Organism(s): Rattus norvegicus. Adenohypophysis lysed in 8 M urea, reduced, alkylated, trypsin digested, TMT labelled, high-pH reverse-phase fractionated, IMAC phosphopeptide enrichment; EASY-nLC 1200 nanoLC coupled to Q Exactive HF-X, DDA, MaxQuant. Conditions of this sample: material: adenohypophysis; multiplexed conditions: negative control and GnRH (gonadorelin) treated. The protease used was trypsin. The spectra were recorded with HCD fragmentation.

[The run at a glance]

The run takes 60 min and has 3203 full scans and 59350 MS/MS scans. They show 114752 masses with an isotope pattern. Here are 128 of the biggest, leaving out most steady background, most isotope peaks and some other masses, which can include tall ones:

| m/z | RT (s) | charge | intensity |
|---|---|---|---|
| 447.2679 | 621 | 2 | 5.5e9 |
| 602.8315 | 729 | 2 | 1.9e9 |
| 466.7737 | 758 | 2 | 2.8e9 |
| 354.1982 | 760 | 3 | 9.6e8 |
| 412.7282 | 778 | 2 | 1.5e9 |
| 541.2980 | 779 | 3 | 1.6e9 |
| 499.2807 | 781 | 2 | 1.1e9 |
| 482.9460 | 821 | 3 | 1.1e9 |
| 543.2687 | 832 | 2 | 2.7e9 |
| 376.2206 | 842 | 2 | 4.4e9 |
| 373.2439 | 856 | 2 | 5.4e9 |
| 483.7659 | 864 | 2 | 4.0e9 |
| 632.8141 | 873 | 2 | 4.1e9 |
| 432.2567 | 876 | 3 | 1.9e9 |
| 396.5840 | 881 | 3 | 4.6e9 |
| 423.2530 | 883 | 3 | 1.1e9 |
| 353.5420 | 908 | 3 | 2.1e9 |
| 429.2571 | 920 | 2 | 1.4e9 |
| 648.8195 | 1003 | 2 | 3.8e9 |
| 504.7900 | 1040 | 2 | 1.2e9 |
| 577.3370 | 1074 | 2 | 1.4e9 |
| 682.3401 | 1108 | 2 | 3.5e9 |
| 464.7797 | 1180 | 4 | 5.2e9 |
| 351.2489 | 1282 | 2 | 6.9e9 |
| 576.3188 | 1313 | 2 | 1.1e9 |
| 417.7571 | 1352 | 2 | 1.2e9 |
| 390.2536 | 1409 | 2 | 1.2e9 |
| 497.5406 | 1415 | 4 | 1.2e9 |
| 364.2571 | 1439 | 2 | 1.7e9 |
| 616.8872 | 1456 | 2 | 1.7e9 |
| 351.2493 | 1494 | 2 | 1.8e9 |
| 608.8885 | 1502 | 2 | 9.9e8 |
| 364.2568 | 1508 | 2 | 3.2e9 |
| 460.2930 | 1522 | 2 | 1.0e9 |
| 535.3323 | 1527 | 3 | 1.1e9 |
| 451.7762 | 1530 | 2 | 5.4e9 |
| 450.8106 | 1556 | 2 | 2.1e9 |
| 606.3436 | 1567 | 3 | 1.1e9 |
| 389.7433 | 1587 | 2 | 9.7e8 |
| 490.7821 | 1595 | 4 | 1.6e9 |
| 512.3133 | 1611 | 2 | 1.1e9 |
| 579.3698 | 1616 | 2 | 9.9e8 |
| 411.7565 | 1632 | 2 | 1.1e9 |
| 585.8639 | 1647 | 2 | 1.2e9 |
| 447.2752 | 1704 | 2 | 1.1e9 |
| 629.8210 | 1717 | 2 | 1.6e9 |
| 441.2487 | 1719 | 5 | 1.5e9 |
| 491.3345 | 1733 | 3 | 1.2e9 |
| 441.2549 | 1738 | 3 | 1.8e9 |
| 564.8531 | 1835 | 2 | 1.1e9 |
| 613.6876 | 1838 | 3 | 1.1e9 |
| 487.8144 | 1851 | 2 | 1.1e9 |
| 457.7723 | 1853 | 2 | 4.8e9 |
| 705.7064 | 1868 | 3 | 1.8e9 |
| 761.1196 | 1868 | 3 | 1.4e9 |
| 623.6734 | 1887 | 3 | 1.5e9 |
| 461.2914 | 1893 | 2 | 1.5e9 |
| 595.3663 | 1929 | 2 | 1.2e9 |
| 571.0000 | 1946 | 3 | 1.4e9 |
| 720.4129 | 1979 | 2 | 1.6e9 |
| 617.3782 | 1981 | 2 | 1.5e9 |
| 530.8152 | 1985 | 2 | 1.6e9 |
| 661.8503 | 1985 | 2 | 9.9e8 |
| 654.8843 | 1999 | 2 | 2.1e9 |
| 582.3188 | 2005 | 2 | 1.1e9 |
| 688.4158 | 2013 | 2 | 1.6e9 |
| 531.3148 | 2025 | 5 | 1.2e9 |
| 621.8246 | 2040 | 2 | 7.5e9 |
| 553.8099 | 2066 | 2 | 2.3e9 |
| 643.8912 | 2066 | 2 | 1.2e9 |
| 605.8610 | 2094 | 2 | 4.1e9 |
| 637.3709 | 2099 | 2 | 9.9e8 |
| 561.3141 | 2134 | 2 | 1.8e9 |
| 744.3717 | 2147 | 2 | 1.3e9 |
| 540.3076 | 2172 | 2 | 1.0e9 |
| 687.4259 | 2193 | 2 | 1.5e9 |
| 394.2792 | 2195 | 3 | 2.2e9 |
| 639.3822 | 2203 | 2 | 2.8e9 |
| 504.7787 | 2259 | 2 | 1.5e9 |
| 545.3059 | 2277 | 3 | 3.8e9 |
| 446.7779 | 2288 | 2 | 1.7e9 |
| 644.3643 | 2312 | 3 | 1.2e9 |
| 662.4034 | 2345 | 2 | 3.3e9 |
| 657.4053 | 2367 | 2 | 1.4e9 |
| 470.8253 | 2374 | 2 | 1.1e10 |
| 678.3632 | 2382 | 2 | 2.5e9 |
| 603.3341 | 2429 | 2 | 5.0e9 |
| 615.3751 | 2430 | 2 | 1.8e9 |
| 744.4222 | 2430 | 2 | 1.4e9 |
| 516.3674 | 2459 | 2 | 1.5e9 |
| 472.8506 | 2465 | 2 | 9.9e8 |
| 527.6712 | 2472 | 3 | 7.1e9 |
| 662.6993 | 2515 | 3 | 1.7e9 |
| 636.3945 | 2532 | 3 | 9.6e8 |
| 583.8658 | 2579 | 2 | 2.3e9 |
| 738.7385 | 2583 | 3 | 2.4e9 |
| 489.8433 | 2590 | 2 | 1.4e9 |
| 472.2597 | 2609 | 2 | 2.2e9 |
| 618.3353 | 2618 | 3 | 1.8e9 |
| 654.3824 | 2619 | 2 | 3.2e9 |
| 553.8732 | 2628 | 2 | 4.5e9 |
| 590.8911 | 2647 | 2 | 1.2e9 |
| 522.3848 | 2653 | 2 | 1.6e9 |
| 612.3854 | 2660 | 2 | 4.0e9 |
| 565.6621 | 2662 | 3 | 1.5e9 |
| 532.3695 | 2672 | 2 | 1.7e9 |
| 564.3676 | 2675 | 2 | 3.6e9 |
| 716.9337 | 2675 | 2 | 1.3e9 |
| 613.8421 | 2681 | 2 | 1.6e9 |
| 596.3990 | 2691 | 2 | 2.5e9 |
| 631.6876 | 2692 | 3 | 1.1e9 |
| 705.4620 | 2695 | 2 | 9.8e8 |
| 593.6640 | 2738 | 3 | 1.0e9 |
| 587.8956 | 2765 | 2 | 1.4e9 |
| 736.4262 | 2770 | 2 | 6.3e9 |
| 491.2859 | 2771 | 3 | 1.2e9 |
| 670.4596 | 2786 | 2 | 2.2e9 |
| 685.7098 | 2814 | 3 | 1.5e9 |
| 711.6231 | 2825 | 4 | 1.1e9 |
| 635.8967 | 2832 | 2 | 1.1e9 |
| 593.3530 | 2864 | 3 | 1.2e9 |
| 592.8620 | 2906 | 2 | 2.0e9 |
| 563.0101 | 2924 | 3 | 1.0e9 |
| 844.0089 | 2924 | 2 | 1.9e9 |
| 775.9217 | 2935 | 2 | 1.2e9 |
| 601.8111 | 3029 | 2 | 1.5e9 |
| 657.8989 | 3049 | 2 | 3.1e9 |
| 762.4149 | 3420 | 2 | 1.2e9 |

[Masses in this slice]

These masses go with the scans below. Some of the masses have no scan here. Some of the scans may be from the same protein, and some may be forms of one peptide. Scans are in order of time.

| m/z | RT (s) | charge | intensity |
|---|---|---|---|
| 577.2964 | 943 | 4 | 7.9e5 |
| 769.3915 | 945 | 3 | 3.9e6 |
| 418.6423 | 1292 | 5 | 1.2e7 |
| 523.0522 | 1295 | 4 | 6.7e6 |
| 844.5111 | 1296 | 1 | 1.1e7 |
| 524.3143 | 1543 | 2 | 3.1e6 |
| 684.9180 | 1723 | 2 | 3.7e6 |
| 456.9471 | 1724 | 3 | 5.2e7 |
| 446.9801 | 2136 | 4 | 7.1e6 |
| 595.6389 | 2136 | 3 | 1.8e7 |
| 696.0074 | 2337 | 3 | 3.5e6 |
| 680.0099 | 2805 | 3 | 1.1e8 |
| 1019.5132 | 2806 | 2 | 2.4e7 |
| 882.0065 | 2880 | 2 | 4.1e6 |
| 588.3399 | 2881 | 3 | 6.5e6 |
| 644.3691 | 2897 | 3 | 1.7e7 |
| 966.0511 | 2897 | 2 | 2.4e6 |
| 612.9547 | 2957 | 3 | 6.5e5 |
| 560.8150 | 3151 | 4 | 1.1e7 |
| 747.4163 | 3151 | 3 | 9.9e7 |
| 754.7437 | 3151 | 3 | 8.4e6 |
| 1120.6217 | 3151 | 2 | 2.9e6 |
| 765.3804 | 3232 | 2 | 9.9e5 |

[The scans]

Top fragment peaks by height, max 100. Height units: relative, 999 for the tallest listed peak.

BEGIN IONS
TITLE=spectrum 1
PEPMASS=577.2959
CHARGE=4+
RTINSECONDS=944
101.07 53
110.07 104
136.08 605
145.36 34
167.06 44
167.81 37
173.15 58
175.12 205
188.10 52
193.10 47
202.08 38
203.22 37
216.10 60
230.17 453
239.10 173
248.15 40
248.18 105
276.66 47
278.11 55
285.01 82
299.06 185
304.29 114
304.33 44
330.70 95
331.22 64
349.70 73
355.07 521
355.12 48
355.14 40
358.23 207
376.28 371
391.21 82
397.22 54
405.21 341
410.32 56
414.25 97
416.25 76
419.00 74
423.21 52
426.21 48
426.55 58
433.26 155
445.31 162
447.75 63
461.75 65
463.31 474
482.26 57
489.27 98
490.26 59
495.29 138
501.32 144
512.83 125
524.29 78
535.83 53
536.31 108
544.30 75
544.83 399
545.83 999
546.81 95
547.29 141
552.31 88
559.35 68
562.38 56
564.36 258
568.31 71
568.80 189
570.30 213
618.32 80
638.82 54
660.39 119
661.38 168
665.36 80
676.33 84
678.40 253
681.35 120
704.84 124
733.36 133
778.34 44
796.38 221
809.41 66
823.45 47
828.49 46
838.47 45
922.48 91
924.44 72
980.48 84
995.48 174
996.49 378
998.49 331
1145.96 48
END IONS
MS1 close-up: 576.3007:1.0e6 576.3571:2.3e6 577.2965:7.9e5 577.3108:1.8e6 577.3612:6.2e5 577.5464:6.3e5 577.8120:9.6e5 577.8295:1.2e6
Fragment assignments: y1 +K(tmt) = 376.28; y2 +S = 463.31; y3 +T = 564.36; y4 +N = 678.40; b1 +(tmt)-Q = 358.23; b2 +H = 495.29; b2++ = 248.15; b3 +G = 552.31; b3++ = 276.66; b4 +E = 681.35; b5 +Q = 809.41; b5++ = 405.21; b6 +L = 922.48; b6++ = 461.75; b7++ +G = 490.26; b9++ +GG = 547.29; b13++ = 676.33; b14++ +G = 704.84; b15++ +G = 733.36; y2-H2O = 445.31; y4-H2O = 660.39; y4-NH3 = 661.38; y4-H2O++ = 330.70; y5-H2O = 823.45; b12-H2O++ = 638.82; internal GGS = 202.08; internal GGY = 278.11; immonium Q = 101.07; immonium H = 110.07; immonium Y = 136.08; whole tag = 230.17
Proposed peptide: (tmt)-QHGEQLGGGGSGGGGYNTSK(tmt)
Assignment confidence: high
Source protein: Pumilio homolog 1 (Pum1, A6ISP6)

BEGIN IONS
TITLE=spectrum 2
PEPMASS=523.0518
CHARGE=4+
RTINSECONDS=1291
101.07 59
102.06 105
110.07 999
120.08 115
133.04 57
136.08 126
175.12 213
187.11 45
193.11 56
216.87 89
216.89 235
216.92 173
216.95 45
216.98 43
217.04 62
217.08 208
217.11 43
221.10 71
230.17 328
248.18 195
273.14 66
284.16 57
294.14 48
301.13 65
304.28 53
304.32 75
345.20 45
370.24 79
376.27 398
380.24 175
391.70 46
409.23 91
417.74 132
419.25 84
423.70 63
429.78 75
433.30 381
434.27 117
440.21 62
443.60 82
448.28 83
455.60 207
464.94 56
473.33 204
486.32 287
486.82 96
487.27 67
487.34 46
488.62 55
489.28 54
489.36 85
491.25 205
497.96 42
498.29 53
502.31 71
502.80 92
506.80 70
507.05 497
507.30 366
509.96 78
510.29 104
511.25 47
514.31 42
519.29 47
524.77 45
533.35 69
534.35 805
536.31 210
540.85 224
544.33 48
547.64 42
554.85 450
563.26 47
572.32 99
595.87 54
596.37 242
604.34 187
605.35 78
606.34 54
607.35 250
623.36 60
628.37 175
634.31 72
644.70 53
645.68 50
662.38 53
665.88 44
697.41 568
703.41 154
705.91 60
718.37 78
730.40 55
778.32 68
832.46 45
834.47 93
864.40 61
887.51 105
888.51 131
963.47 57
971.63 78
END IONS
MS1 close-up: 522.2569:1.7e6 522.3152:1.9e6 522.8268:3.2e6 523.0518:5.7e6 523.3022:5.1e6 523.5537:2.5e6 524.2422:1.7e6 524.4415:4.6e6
Fragment assignments: y1 +K(tmt) = 376.27; y2 +G = 433.30; y3 +T = 534.35; y4 +Y = 697.41; y5 +H = 834.47; y5++ = 417.74; y6++ +M(ox) = 491.25; b3++ +(tmt)-K(tmt)GD = 380.24; b4++ +V = 429.78; b5 +L = 971.63; b5++ = 486.32; b6++ +H = 554.85; b6+++ = 370.24; b7++ +M(ox) = 628.37; b7+++ = 419.25; b8+++ +H = 464.94; b9+++ +Y = 519.29; precursor-CH4SO++++ = 507.05; immonium H = 110.07; immonium Y = 136.08; whole tag = 230.17; precursor-CH4SO++++ 13C = 507.30
Proposed peptide: (tmt)-K(tmt)GDVLHM(ox)HYTGK(tmt)
Assignment confidence: high
Source protein: peptidylprolyl isomerase (Fkbp2, D3ZZR9)

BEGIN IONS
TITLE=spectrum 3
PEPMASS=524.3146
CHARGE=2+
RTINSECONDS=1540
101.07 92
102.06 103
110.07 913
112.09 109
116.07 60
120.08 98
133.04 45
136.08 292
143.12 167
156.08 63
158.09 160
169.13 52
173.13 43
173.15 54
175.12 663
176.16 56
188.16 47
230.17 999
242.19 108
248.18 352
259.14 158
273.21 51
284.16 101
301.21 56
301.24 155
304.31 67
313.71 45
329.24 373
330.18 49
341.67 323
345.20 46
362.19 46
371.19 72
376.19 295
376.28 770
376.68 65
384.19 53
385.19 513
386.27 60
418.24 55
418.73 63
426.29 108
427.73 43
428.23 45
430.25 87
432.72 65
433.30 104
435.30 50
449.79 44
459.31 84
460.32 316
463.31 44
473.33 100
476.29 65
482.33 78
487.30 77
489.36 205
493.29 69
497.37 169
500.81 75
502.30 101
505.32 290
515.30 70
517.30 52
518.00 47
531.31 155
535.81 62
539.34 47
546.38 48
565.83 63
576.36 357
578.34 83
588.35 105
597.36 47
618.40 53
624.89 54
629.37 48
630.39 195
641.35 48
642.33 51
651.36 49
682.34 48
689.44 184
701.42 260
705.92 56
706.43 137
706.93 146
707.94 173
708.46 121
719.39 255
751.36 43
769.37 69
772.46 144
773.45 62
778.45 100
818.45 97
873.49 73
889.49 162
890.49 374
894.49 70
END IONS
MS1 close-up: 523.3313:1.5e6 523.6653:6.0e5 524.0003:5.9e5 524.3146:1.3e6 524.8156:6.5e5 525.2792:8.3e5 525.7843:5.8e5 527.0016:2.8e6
Fragment assignments: y1 +R = 175.12; y4 +AAT = 418.24; y5 +V = 517.30; y6 +A = 588.35; y7 +M = 719.39; b1 +(tmt)-V = 329.24; b3 +MA = 531.31; b4 +V = 630.39; b5 +A = 701.42; b6 +A = 772.46; b7 +T = 873.49; y1-NH3 = 158.09; y2-NH3 = 259.14; y3-NH3 = 330.18; a1 = 301.24; precursor-H2O++ = 515.30; immonium R-NH3 = 112.09; whole tag = 230.17
Proposed peptide: (tmt)-VMAVAATR
Assignment confidence: high
Source protein: BLOC-2 complex member HPS6 (Hps6, Q7M733)

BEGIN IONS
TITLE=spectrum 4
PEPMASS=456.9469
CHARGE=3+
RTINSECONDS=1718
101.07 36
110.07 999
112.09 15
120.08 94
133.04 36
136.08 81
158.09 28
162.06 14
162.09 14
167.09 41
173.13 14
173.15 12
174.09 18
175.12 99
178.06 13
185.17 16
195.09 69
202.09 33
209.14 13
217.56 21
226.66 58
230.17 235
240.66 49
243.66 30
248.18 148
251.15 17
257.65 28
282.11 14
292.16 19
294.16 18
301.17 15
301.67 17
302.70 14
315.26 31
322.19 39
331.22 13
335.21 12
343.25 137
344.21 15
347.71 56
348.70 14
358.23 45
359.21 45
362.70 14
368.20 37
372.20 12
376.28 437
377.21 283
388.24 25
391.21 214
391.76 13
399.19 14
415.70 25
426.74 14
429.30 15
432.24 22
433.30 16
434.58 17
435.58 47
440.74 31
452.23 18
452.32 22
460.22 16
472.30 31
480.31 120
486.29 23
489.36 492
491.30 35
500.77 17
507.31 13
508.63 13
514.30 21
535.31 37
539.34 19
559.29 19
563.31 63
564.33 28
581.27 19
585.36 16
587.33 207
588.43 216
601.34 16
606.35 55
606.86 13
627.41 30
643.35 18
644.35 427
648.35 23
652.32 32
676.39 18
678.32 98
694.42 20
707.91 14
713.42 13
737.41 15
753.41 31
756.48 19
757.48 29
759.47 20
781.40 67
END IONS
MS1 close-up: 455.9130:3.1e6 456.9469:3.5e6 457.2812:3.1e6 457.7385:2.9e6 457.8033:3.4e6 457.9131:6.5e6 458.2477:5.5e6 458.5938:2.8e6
Fragment assignments: y1 +K(tmt) = 376.28; y2 +L = 489.36; y3 +V = 588.43; y5++ +GH = 391.76; b1 +(tmt)-E = 359.21; b2 +L = 472.30; b3 +D = 587.33; b4 +G = 644.35; b5 +H = 781.40; b5++ = 391.21; b6++ +V = 440.74; a1 = 331.22; a5 = 753.41; internal GH-CO = 167.09; internal GH = 195.09; internal GHV = 294.16; immonium H = 110.07; whole tag = 230.17
Proposed peptide: (tmt)-ELDGHVLK(tmt)
Assignment confidence: high
Source protein: Pumilio homolog 1 (Pum1, A6ISP6)

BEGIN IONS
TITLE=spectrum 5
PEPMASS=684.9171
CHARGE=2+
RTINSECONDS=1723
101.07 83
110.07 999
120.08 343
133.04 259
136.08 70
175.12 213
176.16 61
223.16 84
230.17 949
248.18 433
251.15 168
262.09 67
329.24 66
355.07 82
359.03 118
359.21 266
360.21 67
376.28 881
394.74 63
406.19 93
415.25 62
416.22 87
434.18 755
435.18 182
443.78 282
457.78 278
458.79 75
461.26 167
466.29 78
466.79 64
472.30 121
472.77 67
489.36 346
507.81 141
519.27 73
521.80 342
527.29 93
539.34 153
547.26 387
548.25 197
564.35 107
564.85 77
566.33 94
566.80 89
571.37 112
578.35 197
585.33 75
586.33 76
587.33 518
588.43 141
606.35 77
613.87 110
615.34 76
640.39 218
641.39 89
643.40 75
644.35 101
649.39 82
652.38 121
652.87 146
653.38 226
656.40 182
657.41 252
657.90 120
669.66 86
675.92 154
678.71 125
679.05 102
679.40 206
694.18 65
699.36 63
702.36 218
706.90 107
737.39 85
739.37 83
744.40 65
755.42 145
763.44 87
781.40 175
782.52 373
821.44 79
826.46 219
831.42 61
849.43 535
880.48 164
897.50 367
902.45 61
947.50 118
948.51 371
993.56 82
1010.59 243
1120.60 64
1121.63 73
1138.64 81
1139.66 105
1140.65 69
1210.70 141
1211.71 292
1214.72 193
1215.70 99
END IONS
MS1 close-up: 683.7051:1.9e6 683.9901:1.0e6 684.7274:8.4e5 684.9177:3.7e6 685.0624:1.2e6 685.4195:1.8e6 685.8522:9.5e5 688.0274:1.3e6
Same neutral mass as scan 4, in a different charge state and at about the same time. The peaks in common include scan 4's b1, b2, b3, b4, b5, y1, y2 and y3.
Fragment assignments: y1 +K(tmt) = 376.28; y2 +L = 489.36; y3 +V = 588.43; y5 +GH = 782.52; b1 +(tmt)-E = 359.21; b2 +L = 472.30; b3 +D = 587.33; b4 +G = 644.35; b5 +H = 781.40; b6 +V = 880.48; b7 +L = 993.56; precursor-H2O++ = 675.92; immonium H = 110.07; whole tag = 230.17
Proposed peptide: (tmt)-ELDGHVLK(tmt)
Assignment confidence: high
Source protein: Pumilio homolog 1 (Pum1, A6ISP6)

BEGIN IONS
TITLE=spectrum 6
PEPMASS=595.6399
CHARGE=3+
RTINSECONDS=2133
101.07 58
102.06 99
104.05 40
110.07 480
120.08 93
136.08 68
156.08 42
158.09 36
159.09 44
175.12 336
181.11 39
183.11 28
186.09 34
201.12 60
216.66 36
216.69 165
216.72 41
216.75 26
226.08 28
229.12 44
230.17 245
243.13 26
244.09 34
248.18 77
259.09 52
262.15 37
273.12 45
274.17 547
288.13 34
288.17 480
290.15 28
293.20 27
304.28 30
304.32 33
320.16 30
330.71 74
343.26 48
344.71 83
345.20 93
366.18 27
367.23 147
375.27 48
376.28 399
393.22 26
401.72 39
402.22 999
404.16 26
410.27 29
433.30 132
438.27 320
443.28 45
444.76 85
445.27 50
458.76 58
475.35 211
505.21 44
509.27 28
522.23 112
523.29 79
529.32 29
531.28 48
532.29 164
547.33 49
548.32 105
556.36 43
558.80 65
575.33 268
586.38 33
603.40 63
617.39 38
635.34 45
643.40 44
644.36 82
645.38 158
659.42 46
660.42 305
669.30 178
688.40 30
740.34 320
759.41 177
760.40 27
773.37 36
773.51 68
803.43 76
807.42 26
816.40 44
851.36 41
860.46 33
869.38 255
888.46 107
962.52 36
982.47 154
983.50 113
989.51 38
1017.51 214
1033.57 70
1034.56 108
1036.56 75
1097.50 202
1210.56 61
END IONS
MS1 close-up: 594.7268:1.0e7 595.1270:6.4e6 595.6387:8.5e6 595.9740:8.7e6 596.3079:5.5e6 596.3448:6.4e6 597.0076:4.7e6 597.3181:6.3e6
Fragment assignments: y1 +R = 175.12; y2 +D = 290.15; y4 +TM = 522.23; y5 +F = 669.30; y6 +A = 740.34; y7 +E = 869.38; y8 +I = 982.47; y9 +D = 1097.50; b1 +(tmt)-H = 367.23; b2 +A = 438.27; b3 +H = 575.33; b3++ = 288.17; b4++ +L = 344.71; b5 +D = 803.43; b5++ = 402.22; b6++ +I = 458.76; b7++ +E = 523.29; b8++ +A = 558.80; y1-NH3 = 158.09; y2-NH3 = 273.12; y3-NH3 = 404.16; y4-NH3 = 505.21; y7-H2O = 851.36; b5-H2O++ = 393.22; a2 = 410.27; a3 = 547.33; internal LD-CO = 201.12; internal LD = 229.12; internal IE = 243.13; internal AFT = 320.16; internal HLD = 366.18; immonium E = 102.06; immonium M = 104.05; immonium H = 110.07; immonium F = 120.08; whole tag = 230.17
Proposed peptide: (tmt)-HAHLDIEAFTMDR
Assignment confidence: high
Source protein: Argininosuccinate synthase (Ass1, P09034)

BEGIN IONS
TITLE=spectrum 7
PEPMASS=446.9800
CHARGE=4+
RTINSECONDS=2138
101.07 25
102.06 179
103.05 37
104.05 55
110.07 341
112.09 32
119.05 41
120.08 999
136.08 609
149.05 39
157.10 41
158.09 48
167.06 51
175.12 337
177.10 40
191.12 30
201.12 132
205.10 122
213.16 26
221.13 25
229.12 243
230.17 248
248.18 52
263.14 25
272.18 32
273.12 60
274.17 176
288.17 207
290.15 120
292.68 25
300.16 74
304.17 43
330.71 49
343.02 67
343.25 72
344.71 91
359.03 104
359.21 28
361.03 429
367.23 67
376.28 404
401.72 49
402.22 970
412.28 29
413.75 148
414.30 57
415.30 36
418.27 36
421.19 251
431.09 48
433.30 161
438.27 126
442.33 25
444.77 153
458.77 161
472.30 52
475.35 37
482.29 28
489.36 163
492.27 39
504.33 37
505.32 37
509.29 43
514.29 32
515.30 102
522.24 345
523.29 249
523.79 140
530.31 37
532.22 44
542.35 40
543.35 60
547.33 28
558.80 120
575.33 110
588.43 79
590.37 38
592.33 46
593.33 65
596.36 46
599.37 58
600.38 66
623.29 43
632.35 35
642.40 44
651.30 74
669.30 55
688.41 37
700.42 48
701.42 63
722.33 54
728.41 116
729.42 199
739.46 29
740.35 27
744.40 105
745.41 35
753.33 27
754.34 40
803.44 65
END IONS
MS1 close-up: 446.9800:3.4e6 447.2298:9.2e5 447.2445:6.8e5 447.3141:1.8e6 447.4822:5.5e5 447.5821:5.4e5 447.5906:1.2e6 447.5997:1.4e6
Same neutral mass as scan 6, at another charge and at about the same time. Recurring here: that scan's b5++, b6++, b8++, y1, y2, y4, y5 and y6.
Fragment assignments: y1 +R = 175.12; y2 +D = 290.15; y3 +M = 421.19; y4 +T = 522.24; y5 +F = 669.30; y6 +A = 740.35; b1 +(tmt)-H = 367.23; b2 +A = 438.27; b3 +H = 575.33; b3++ = 288.17; b4 +L = 688.41; b4++ = 344.71; b5 +D = 803.44; b5++ = 402.22; b6++ +I = 458.77; b8++ +EA = 558.80; y1-NH3 = 158.09; y2-NH3 = 273.12; y5-H2O = 651.30; y6-H2O = 722.33; b7-H2O++ = 514.29; a3 = 547.33; internal LD-CO = 201.12; internal LD = 229.12; immonium E = 102.06; immonium M = 104.05; immonium H = 110.07; immonium R-NH3 = 112.09; immonium F = 120.08; whole tag = 230.17
Proposed peptide: (tmt)-HAHLDIEAFTMDR
Assignment confidence: high
Source protein: Argininosuccinate synthase (Ass1, P09034)

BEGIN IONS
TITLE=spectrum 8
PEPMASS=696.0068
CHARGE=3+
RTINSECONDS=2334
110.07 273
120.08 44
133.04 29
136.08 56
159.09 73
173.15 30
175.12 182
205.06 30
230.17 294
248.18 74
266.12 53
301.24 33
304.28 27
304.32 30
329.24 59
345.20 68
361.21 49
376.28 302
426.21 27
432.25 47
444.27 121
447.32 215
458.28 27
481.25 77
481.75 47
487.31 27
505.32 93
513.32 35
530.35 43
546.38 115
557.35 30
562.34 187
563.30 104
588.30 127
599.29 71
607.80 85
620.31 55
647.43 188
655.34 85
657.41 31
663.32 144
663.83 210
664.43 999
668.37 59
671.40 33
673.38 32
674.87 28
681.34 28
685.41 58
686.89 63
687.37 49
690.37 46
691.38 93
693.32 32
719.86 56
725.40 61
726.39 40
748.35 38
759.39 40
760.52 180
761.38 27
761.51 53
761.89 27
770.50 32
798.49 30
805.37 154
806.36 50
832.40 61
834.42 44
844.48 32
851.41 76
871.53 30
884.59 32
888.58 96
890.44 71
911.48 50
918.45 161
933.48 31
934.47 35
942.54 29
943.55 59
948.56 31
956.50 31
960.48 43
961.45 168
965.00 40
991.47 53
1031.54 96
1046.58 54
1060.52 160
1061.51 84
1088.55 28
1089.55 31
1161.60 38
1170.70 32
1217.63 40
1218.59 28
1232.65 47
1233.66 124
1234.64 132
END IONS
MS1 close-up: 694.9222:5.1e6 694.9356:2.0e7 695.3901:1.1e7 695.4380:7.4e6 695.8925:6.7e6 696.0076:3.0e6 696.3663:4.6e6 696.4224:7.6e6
Fragment assignments: y1 +K(tmt) = 376.28; y2 +E = 505.32; y3 +G = 562.34; y4 +E = 691.38; y5 +C(cam) = 851.41; y5++ = 426.21; b4 = 748.35; b5 +G = 805.37; b6 +L = 918.45; b7 +L = 1031.54; b8 +G = 1088.55; y2-H2O = 487.31; y4-H2O = 673.38; y7-CH4SO = 991.47; immonium C(cam) = 133.04; immonium W = 159.09; whole tag = 230.17; b8 13C = 1089.55
Proposed peptide: (tmt)-GW(diox)DQGLLGM(ox)C(cam)EGEK(tmt)
Assignment confidence: very low
Source protein: peptidylprolyl isomerase (Fkbp2, D3ZZR9), if the peptide is right

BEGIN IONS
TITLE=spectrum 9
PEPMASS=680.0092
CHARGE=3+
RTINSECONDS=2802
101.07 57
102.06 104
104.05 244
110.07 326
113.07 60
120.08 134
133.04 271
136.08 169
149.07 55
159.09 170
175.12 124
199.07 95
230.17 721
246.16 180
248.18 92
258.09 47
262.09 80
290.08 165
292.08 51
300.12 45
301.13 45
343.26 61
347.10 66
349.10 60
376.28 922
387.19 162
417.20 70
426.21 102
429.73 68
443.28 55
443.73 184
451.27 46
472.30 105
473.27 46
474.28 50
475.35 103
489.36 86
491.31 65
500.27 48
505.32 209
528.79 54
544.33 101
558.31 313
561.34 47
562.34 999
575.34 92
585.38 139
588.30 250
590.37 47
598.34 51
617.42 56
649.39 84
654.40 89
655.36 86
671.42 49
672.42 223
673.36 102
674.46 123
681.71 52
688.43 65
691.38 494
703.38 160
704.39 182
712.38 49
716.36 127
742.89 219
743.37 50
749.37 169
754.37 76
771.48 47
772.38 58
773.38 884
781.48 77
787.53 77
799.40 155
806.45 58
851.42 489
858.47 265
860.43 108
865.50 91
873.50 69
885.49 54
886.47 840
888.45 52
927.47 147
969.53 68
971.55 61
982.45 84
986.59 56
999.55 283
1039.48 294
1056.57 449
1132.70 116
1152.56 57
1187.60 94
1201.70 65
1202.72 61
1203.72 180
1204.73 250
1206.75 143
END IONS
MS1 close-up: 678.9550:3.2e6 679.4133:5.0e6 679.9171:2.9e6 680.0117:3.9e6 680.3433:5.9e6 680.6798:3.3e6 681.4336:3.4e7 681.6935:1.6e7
Fragment assignments: y1 +K(tmt) = 376.28; y2 +E = 505.32; y3 +G = 562.34; y4 +E = 691.38; y5 +C(cam) = 851.42; y5++ = 426.21; y6 +M = 982.45; y7 +G = 1039.48; y8 +L = 1152.56; b2 +(tmt)-GW = 473.27; b3 +D = 588.30; b4 +Q = 716.36; b5 +G = 773.38; b6 +L = 886.47; b7 +L = 999.55; b8 +G = 1056.57; b9 +M = 1187.60; y3-H2O = 544.33; y5-H2O++ = 417.20; a6 = 858.47; a7 = 971.55; internal C(cam)E-CO = 262.09; internal C(cam)E = 290.08; internal MC(cam) = 292.08; internal C(cam)EG = 347.10; internal GMC(cam) = 349.10; immonium Q = 101.07; immonium E = 102.06; immonium M = 104.05; immonium C(cam) = 133.04; immonium W = 159.09; whole tag = 230.17
Proposed peptide: (tmt)-GWDQGLLGMC(cam)EGEK(tmt)
Assignment confidence: high
Source protein: peptidylprolyl isomerase (Fkbp2, D3ZZR9)

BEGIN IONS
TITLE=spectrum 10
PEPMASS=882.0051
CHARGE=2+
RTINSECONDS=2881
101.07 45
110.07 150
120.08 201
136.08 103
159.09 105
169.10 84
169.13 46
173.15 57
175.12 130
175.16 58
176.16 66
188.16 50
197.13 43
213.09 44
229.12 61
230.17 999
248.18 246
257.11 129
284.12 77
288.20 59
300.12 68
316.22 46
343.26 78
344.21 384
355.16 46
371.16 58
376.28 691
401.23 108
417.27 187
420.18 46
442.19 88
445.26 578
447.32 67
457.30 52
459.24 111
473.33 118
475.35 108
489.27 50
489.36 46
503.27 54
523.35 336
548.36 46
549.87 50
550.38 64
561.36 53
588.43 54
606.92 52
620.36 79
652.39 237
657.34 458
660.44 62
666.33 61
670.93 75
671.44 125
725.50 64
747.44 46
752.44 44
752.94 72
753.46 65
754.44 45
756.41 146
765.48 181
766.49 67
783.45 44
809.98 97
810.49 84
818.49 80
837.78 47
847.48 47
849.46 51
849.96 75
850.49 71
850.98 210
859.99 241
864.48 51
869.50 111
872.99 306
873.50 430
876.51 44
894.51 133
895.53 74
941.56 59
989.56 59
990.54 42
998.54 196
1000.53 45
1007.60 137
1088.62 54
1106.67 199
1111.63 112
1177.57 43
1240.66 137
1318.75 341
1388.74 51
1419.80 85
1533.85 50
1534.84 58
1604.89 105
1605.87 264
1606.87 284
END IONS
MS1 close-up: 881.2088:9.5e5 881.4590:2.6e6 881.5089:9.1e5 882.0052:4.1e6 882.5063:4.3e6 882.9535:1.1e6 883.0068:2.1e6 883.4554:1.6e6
Fragment assignments: y1 +K(tmt) = 376.28; y2 +F = 523.35; y3 +E = 652.39; y4 +I = 765.48; y5 +E = 894.51; y6 +L = 1007.60; y7 +V = 1106.67; y9 +PD = 1318.75; y10 +T = 1419.80; b1 +(tmt)-N = 344.21; b2 +T = 445.26; b4 +PD = 657.34; b5 +V = 756.41; b6 +L = 869.50; b7 +E = 998.54; b8 +I = 1111.63; b9 +E = 1240.66; y5-H2O = 876.51; a1 = 316.22; a2 = 417.27; precursor-NH3++ = 873.50; internal PD = 213.09; immonium F = 120.08; whole tag = 230.17
Proposed peptide: (tmt)-NTPDVLEIEFK(tmt)
Assignment confidence: high
Source protein: Argininosuccinate synthase (Ass1, P09034)

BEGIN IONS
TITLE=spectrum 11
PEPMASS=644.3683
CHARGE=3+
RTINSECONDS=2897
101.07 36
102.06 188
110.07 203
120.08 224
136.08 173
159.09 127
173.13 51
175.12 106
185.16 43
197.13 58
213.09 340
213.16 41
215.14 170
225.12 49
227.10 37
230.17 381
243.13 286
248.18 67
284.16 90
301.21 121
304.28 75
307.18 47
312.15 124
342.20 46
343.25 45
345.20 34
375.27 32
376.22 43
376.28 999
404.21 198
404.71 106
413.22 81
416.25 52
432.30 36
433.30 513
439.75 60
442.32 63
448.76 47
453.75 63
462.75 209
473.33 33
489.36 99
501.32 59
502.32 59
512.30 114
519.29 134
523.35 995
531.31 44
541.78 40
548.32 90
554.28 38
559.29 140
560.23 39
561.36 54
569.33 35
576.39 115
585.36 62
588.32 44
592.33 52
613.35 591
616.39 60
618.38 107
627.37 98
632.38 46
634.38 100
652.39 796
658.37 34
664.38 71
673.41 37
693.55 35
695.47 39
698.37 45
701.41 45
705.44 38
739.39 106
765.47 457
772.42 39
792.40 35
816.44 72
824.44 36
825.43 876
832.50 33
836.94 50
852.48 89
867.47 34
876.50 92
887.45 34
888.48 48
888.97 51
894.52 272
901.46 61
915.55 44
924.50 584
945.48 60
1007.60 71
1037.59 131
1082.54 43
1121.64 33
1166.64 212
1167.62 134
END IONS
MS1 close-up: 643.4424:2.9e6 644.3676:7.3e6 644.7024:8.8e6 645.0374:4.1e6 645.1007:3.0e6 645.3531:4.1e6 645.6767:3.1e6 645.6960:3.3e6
Compared with scan 10, this peptide measures about 168.09 Da heavier. The peaks in common include that scan's y1, y2, y3, y4, y5 and y6. Shifted by that mass: scan 10's b1 to 512.30 (b3 here), b2 to 613.35 (b4 here), b4 to 825.43 (b6 here), b5 to 924.50 (b7 here), b6 to 1037.59 (b8 here).
Fragment assignments: y1 +K(tmt) = 376.28; y2 +F = 523.35; y3 +E = 652.39; y4 +I = 765.47; y5 +E = 894.52; y6 +L = 1007.60; b1 +(tmt)-A = 301.21; b3 +PN = 512.30; b4 +T = 613.35; b6 +PD = 825.43; b7 +V = 924.50; b8 +L = 1037.59; b9 +E = 1166.64; y3-H2O = 634.38; y5-H2O = 876.50; a4 = 585.36; internal VL-CO = 185.16; internal PD = 213.09; internal VL = 213.16; internal LE-CO = 215.14; internal LE-H2O = 225.12; internal LE = 243.13; internal PDV = 312.15; internal VLE = 342.20; immonium E = 102.06; immonium F = 120.08; whole tag = 230.17
Proposed peptide: (tmt)-APNTPDVLEIEFK(tmt)
Assignment confidence: high
Source protein: Argininosuccinate synthase (Ass1, P09034)

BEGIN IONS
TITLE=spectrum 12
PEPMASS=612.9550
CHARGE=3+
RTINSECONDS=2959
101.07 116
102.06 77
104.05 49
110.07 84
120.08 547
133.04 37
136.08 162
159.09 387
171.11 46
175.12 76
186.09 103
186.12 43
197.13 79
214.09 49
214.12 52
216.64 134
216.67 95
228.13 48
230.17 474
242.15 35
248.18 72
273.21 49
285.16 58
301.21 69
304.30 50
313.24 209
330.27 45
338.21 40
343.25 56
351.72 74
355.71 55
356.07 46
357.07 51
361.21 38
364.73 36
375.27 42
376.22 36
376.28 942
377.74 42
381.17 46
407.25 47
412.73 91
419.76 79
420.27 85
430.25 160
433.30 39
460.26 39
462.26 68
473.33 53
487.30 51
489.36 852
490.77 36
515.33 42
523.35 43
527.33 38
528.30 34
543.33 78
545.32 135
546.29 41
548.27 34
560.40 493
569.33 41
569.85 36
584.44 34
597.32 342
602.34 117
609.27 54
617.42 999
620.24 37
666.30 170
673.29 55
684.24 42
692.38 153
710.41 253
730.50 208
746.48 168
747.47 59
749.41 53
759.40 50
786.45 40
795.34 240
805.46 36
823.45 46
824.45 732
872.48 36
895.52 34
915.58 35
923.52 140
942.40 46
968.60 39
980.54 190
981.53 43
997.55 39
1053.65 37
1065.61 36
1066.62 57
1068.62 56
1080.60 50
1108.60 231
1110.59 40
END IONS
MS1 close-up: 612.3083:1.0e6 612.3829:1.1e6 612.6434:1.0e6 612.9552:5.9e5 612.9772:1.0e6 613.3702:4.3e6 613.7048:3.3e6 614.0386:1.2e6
Fragment assignments: y1 +R = 175.12; y5 = 684.24; b1 +(tmt)-I = 343.25; b3 +SD = 545.32; b4 +F = 692.38; b5 +L = 805.46; y5-CH4SO = 620.24; immonium M = 104.05; immonium F = 120.08; immonium C(cam) = 133.04; whole tag = 230.17
Proposed peptide: (tmt)-ISDFLNSFDM(ox)SC(cam)R
Assignment confidence: fairly high
Source protein: Protein BRICK1 (Brk1, A6IBT1)

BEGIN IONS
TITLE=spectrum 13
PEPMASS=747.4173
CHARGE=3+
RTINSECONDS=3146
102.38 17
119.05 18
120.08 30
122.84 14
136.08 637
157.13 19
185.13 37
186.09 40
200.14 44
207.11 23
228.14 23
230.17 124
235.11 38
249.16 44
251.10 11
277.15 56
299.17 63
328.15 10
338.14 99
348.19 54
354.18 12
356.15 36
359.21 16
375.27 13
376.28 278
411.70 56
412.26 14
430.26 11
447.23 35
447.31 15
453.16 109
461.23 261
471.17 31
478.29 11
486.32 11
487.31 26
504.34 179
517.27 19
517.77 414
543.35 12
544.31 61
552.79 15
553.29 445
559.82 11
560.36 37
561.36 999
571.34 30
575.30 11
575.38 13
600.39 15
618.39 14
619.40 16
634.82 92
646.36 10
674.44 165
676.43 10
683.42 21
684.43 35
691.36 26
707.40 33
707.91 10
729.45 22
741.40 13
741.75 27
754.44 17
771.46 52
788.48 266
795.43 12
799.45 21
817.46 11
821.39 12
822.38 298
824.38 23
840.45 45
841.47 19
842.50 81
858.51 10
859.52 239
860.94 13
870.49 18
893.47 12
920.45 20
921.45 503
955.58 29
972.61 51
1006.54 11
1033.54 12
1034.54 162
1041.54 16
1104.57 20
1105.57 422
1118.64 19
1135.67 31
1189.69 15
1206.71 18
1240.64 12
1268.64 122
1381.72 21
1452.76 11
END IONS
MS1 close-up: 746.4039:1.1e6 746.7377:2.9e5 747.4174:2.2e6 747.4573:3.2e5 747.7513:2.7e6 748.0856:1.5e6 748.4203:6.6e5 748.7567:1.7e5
Fragment assignments: y1 +K(tmt) = 376.28; y2 +Q = 504.34; y3 +G = 561.36; y4 +I = 674.44; y5 +N = 788.48; y6 +A = 859.52; y6++ = 430.26; y7 +L = 972.61; y8 +Y = 1135.67; y9 +A = 1206.71; b1 +(tmt)-E = 359.21; b5 = 822.38; b6 +V = 921.45; b7 +I = 1034.54; b8 +A = 1105.57; b9 +Y = 1268.64; b10 +L = 1381.72; b11 +A = 1452.76; y2-H2O = 486.32; y2-NH3 = 487.31; y3-H2O = 543.35; y5-NH3 = 771.46; y6-NH3 = 842.50; y7-NH3 = 955.58; y7-NH3++ = 478.29; y8-NH3 = 1118.64; y8-NH3++ = 559.82; y9-NH3 = 1189.69; a7 = 1006.54; a9 = 1240.64; precursor-NH3+++ = 741.75; internal IA-CO = 157.13; internal IA = 185.13; internal QG = 186.09; internal NI-CO = 200.14; internal AY-CO = 207.11; internal NI = 228.14; internal AY = 235.11; internal YL-CO = 249.16; internal YL = 277.15; internal LAN = 299.17; internal IAY = 348.19; internal LANI = 412.26; immonium Y = 136.08; whole tag = 230.17
Proposed peptide: (tmt)-EQGYDVIAYLANIGQK(tmt)
Assignment confidence: high
Source protein: Argininosuccinate synthase (Ass1, P09034)

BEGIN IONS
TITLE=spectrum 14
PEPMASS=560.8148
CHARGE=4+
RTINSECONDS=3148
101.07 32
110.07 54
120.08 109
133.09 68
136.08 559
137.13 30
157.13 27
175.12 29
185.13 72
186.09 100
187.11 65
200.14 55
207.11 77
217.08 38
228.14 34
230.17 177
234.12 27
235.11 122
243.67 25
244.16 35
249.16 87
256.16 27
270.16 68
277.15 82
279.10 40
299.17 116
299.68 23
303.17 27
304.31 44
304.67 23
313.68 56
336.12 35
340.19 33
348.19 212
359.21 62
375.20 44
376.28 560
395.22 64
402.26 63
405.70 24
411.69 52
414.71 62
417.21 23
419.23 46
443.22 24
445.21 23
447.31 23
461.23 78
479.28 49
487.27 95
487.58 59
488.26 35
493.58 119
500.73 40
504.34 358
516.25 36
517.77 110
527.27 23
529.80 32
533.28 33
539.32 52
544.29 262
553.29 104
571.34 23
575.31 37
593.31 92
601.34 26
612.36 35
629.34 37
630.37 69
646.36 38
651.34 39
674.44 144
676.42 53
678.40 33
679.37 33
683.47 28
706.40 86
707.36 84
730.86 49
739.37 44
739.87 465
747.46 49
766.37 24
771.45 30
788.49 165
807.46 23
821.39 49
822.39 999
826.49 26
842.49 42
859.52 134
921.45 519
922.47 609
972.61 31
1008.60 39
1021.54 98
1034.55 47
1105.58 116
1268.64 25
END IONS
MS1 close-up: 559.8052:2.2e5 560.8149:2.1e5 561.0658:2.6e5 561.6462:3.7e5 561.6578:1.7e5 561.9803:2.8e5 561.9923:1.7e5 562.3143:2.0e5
Same neutral mass as scan 13, at another charge and at about the same time. Recurring here: that scan's b8, b9, y1, y2, y4, y5, y6 and y7.
Fragment assignments: y1 +K(tmt) = 376.28; y2 +Q = 504.34; y4 +IG = 674.44; y5 +N = 788.49; y6 +A = 859.52; y7 +L = 972.61; b1 +(tmt)-E = 359.21; b3 +QG = 544.29; b4 +Y = 707.36; b5 +D = 822.39; b6 +V = 921.45; b7 +I = 1034.55; b8 +A = 1105.58; b9 +Y = 1268.64; y2-NH3++ = 244.16; y5-NH3 = 771.45; y6-NH3 = 842.49; b3-NH3 = 527.27; internal IA-CO = 157.13; internal IA = 185.13; internal QG = 186.09; internal NI-CO = 200.14; internal AY-CO = 207.11; internal NI = 228.14; internal AY = 235.11; internal YL-CO = 249.16; internal YL = 277.15; internal YD = 279.10; internal LAN = 299.17; internal GYD = 336.12; internal IAY = 348.19; internal AYLA = 419.23; immonium Q = 101.07; immonium Y = 136.08; whole tag = 230.17
Proposed peptide: (tmt)-EQGYDVIAYLANIGQK(tmt)
Assignment confidence: high
Source protein: Argininosuccinate synthase (Ass1, P09034)

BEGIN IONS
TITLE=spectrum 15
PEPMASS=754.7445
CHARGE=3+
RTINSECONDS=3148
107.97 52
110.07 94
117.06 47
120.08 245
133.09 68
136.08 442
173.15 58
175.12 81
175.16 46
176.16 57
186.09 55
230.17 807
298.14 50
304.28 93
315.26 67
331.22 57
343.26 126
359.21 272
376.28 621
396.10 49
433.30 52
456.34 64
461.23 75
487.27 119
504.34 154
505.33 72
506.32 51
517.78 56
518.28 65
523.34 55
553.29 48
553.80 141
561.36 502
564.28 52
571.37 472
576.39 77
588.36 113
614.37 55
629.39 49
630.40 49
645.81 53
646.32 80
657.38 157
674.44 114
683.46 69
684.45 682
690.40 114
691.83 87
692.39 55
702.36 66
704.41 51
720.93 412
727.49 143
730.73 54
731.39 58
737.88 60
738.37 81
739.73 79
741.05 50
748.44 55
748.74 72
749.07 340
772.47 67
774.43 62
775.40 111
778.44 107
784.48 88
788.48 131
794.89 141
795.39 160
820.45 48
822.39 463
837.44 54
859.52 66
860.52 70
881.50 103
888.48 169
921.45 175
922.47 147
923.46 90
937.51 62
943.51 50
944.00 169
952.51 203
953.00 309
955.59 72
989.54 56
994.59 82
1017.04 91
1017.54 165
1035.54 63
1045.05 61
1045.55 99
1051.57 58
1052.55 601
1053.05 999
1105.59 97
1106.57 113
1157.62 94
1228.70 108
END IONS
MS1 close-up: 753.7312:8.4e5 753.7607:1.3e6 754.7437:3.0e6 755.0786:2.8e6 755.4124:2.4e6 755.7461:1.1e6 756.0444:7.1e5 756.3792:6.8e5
Fragment assignments: no assignments
Proposed peptide: no confident match

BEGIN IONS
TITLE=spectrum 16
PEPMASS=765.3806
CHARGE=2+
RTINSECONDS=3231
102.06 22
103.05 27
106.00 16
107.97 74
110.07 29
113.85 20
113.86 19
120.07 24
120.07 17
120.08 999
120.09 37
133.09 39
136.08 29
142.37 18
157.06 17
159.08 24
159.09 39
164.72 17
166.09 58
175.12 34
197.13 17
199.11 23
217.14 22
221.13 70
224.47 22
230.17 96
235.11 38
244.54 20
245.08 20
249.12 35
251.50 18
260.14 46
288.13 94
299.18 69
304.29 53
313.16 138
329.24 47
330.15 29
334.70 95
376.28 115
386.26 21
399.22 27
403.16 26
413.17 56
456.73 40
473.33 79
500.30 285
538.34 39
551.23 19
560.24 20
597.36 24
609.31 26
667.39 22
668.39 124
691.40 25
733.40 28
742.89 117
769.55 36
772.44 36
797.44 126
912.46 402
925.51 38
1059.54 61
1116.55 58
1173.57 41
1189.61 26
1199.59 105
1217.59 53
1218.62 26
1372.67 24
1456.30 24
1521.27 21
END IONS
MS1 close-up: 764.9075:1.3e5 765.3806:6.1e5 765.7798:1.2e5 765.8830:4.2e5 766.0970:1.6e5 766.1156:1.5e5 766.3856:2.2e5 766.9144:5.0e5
Fragment assignments: y1 +F = 166.09; y2 +F = 313.16; b1 +(tmt)-V = 329.24; b2 +G = 386.26; b3 +N = 500.30; b4 +P = 597.36; b5 +A = 668.39; b6 +E = 797.44; b7 +D = 912.46; b8 +F = 1059.54; b9 +G = 1116.55; b10 +T = 1217.59; b10-H2O = 1199.59; a10 = 1189.61; internal GT = 159.08; internal TF-CO = 221.13; internal ED = 245.08; internal TF = 249.12; internal PAED = 413.17; internal PAEDF = 560.24; immonium E = 102.06; immonium F = 120.08; whole tag = 230.17
Proposed peptide: (tmt)-VGNPAEDFGTFF
Assignment confidence: high
Source protein: Delta-1-pyrroline-5-carboxylate dehydrogenase, mitochondrial (Aldh4a1, P0C2X9)

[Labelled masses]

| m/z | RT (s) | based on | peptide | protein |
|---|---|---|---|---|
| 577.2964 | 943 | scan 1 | (tmt)-QHGEQLGGGGSGGGGYNTSK(tmt) | Pum1 |
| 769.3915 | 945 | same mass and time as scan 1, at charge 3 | (tmt)-QHGEQLGGGGSGGGGYNTSK(tmt) | Pum1 |
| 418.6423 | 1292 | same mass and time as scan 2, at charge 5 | (tmt)-K(tmt)GDVLHM(ox)HYTGK(tmt) | Fkbp2 |
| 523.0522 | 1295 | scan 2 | (tmt)-K(tmt)GDVLHM(ox)HYTGK(tmt) | Fkbp2 |
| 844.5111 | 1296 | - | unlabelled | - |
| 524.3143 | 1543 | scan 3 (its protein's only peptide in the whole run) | (tmt)-VMAVAATR | Hps6 (rests on one peptide) |
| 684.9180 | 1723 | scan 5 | (tmt)-ELDGHVLK(tmt) | Pum1 |
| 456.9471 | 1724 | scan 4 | (tmt)-ELDGHVLK(tmt) | Pum1 |
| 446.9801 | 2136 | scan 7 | (tmt)-HAHLDIEAFTMDR | Ass1 |
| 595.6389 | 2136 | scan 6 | (tmt)-HAHLDIEAFTMDR | Ass1 |
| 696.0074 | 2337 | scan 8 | (tmt)-GW(diox)DQGLLGM(ox)C(cam)EGEK(tmt) (only a guess) | Fkbp2, if the peptide is right |
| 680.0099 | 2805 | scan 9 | (tmt)-GWDQGLLGMC(cam)EGEK(tmt) | Fkbp2 |
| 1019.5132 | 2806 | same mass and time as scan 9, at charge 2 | (tmt)-GWDQGLLGMC(cam)EGEK(tmt) | Fkbp2 |
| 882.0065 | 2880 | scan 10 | (tmt)-NTPDVLEIEFK(tmt) | Ass1 |
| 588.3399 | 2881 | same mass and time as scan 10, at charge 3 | (tmt)-NTPDVLEIEFK(tmt) | Ass1 |
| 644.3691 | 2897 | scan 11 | (tmt)-APNTPDVLEIEFK(tmt) | Ass1 |
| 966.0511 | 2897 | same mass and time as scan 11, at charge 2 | (tmt)-APNTPDVLEIEFK(tmt) | Ass1 |
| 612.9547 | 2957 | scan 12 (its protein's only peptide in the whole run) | (tmt)-ISDFLNSFDM(ox)SC(cam)R | Brk1 (rests on one peptide) |
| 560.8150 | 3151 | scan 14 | (tmt)-EQGYDVIAYLANIGQK(tmt) | Ass1 |
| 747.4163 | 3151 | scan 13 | (tmt)-EQGYDVIAYLANIGQK(tmt) | Ass1 |
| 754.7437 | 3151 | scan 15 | unlabelled | - |
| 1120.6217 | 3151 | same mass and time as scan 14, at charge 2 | (tmt)-EQGYDVIAYLANIGQK(tmt) | Ass1 |
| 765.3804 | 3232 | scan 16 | (tmt)-VGNPAEDFGTFF | Aldh4a1 |

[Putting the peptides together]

- Scans 1, 4 and 5: 2 peptides of Pumilio homolog 1 (Pum1, A6ISP6). These scans cover residues 88-107 and 959-966 of its 1189 residues.
- Scans 2 and 9: 2 peptides of peptidylprolyl isomerase (Fkbp2, D3ZZR9). These scans cover residues 108-119 and 148-161 of its 202 residues. Scan 8 may belong here too.
- Scans 6, 7, 10, 11, 13 and 14: 4 peptides of Argininosuccinate synthase (Ass1, P09034). These scans cover residues 26-41, 216-228 and 292-304 of its 412 residues.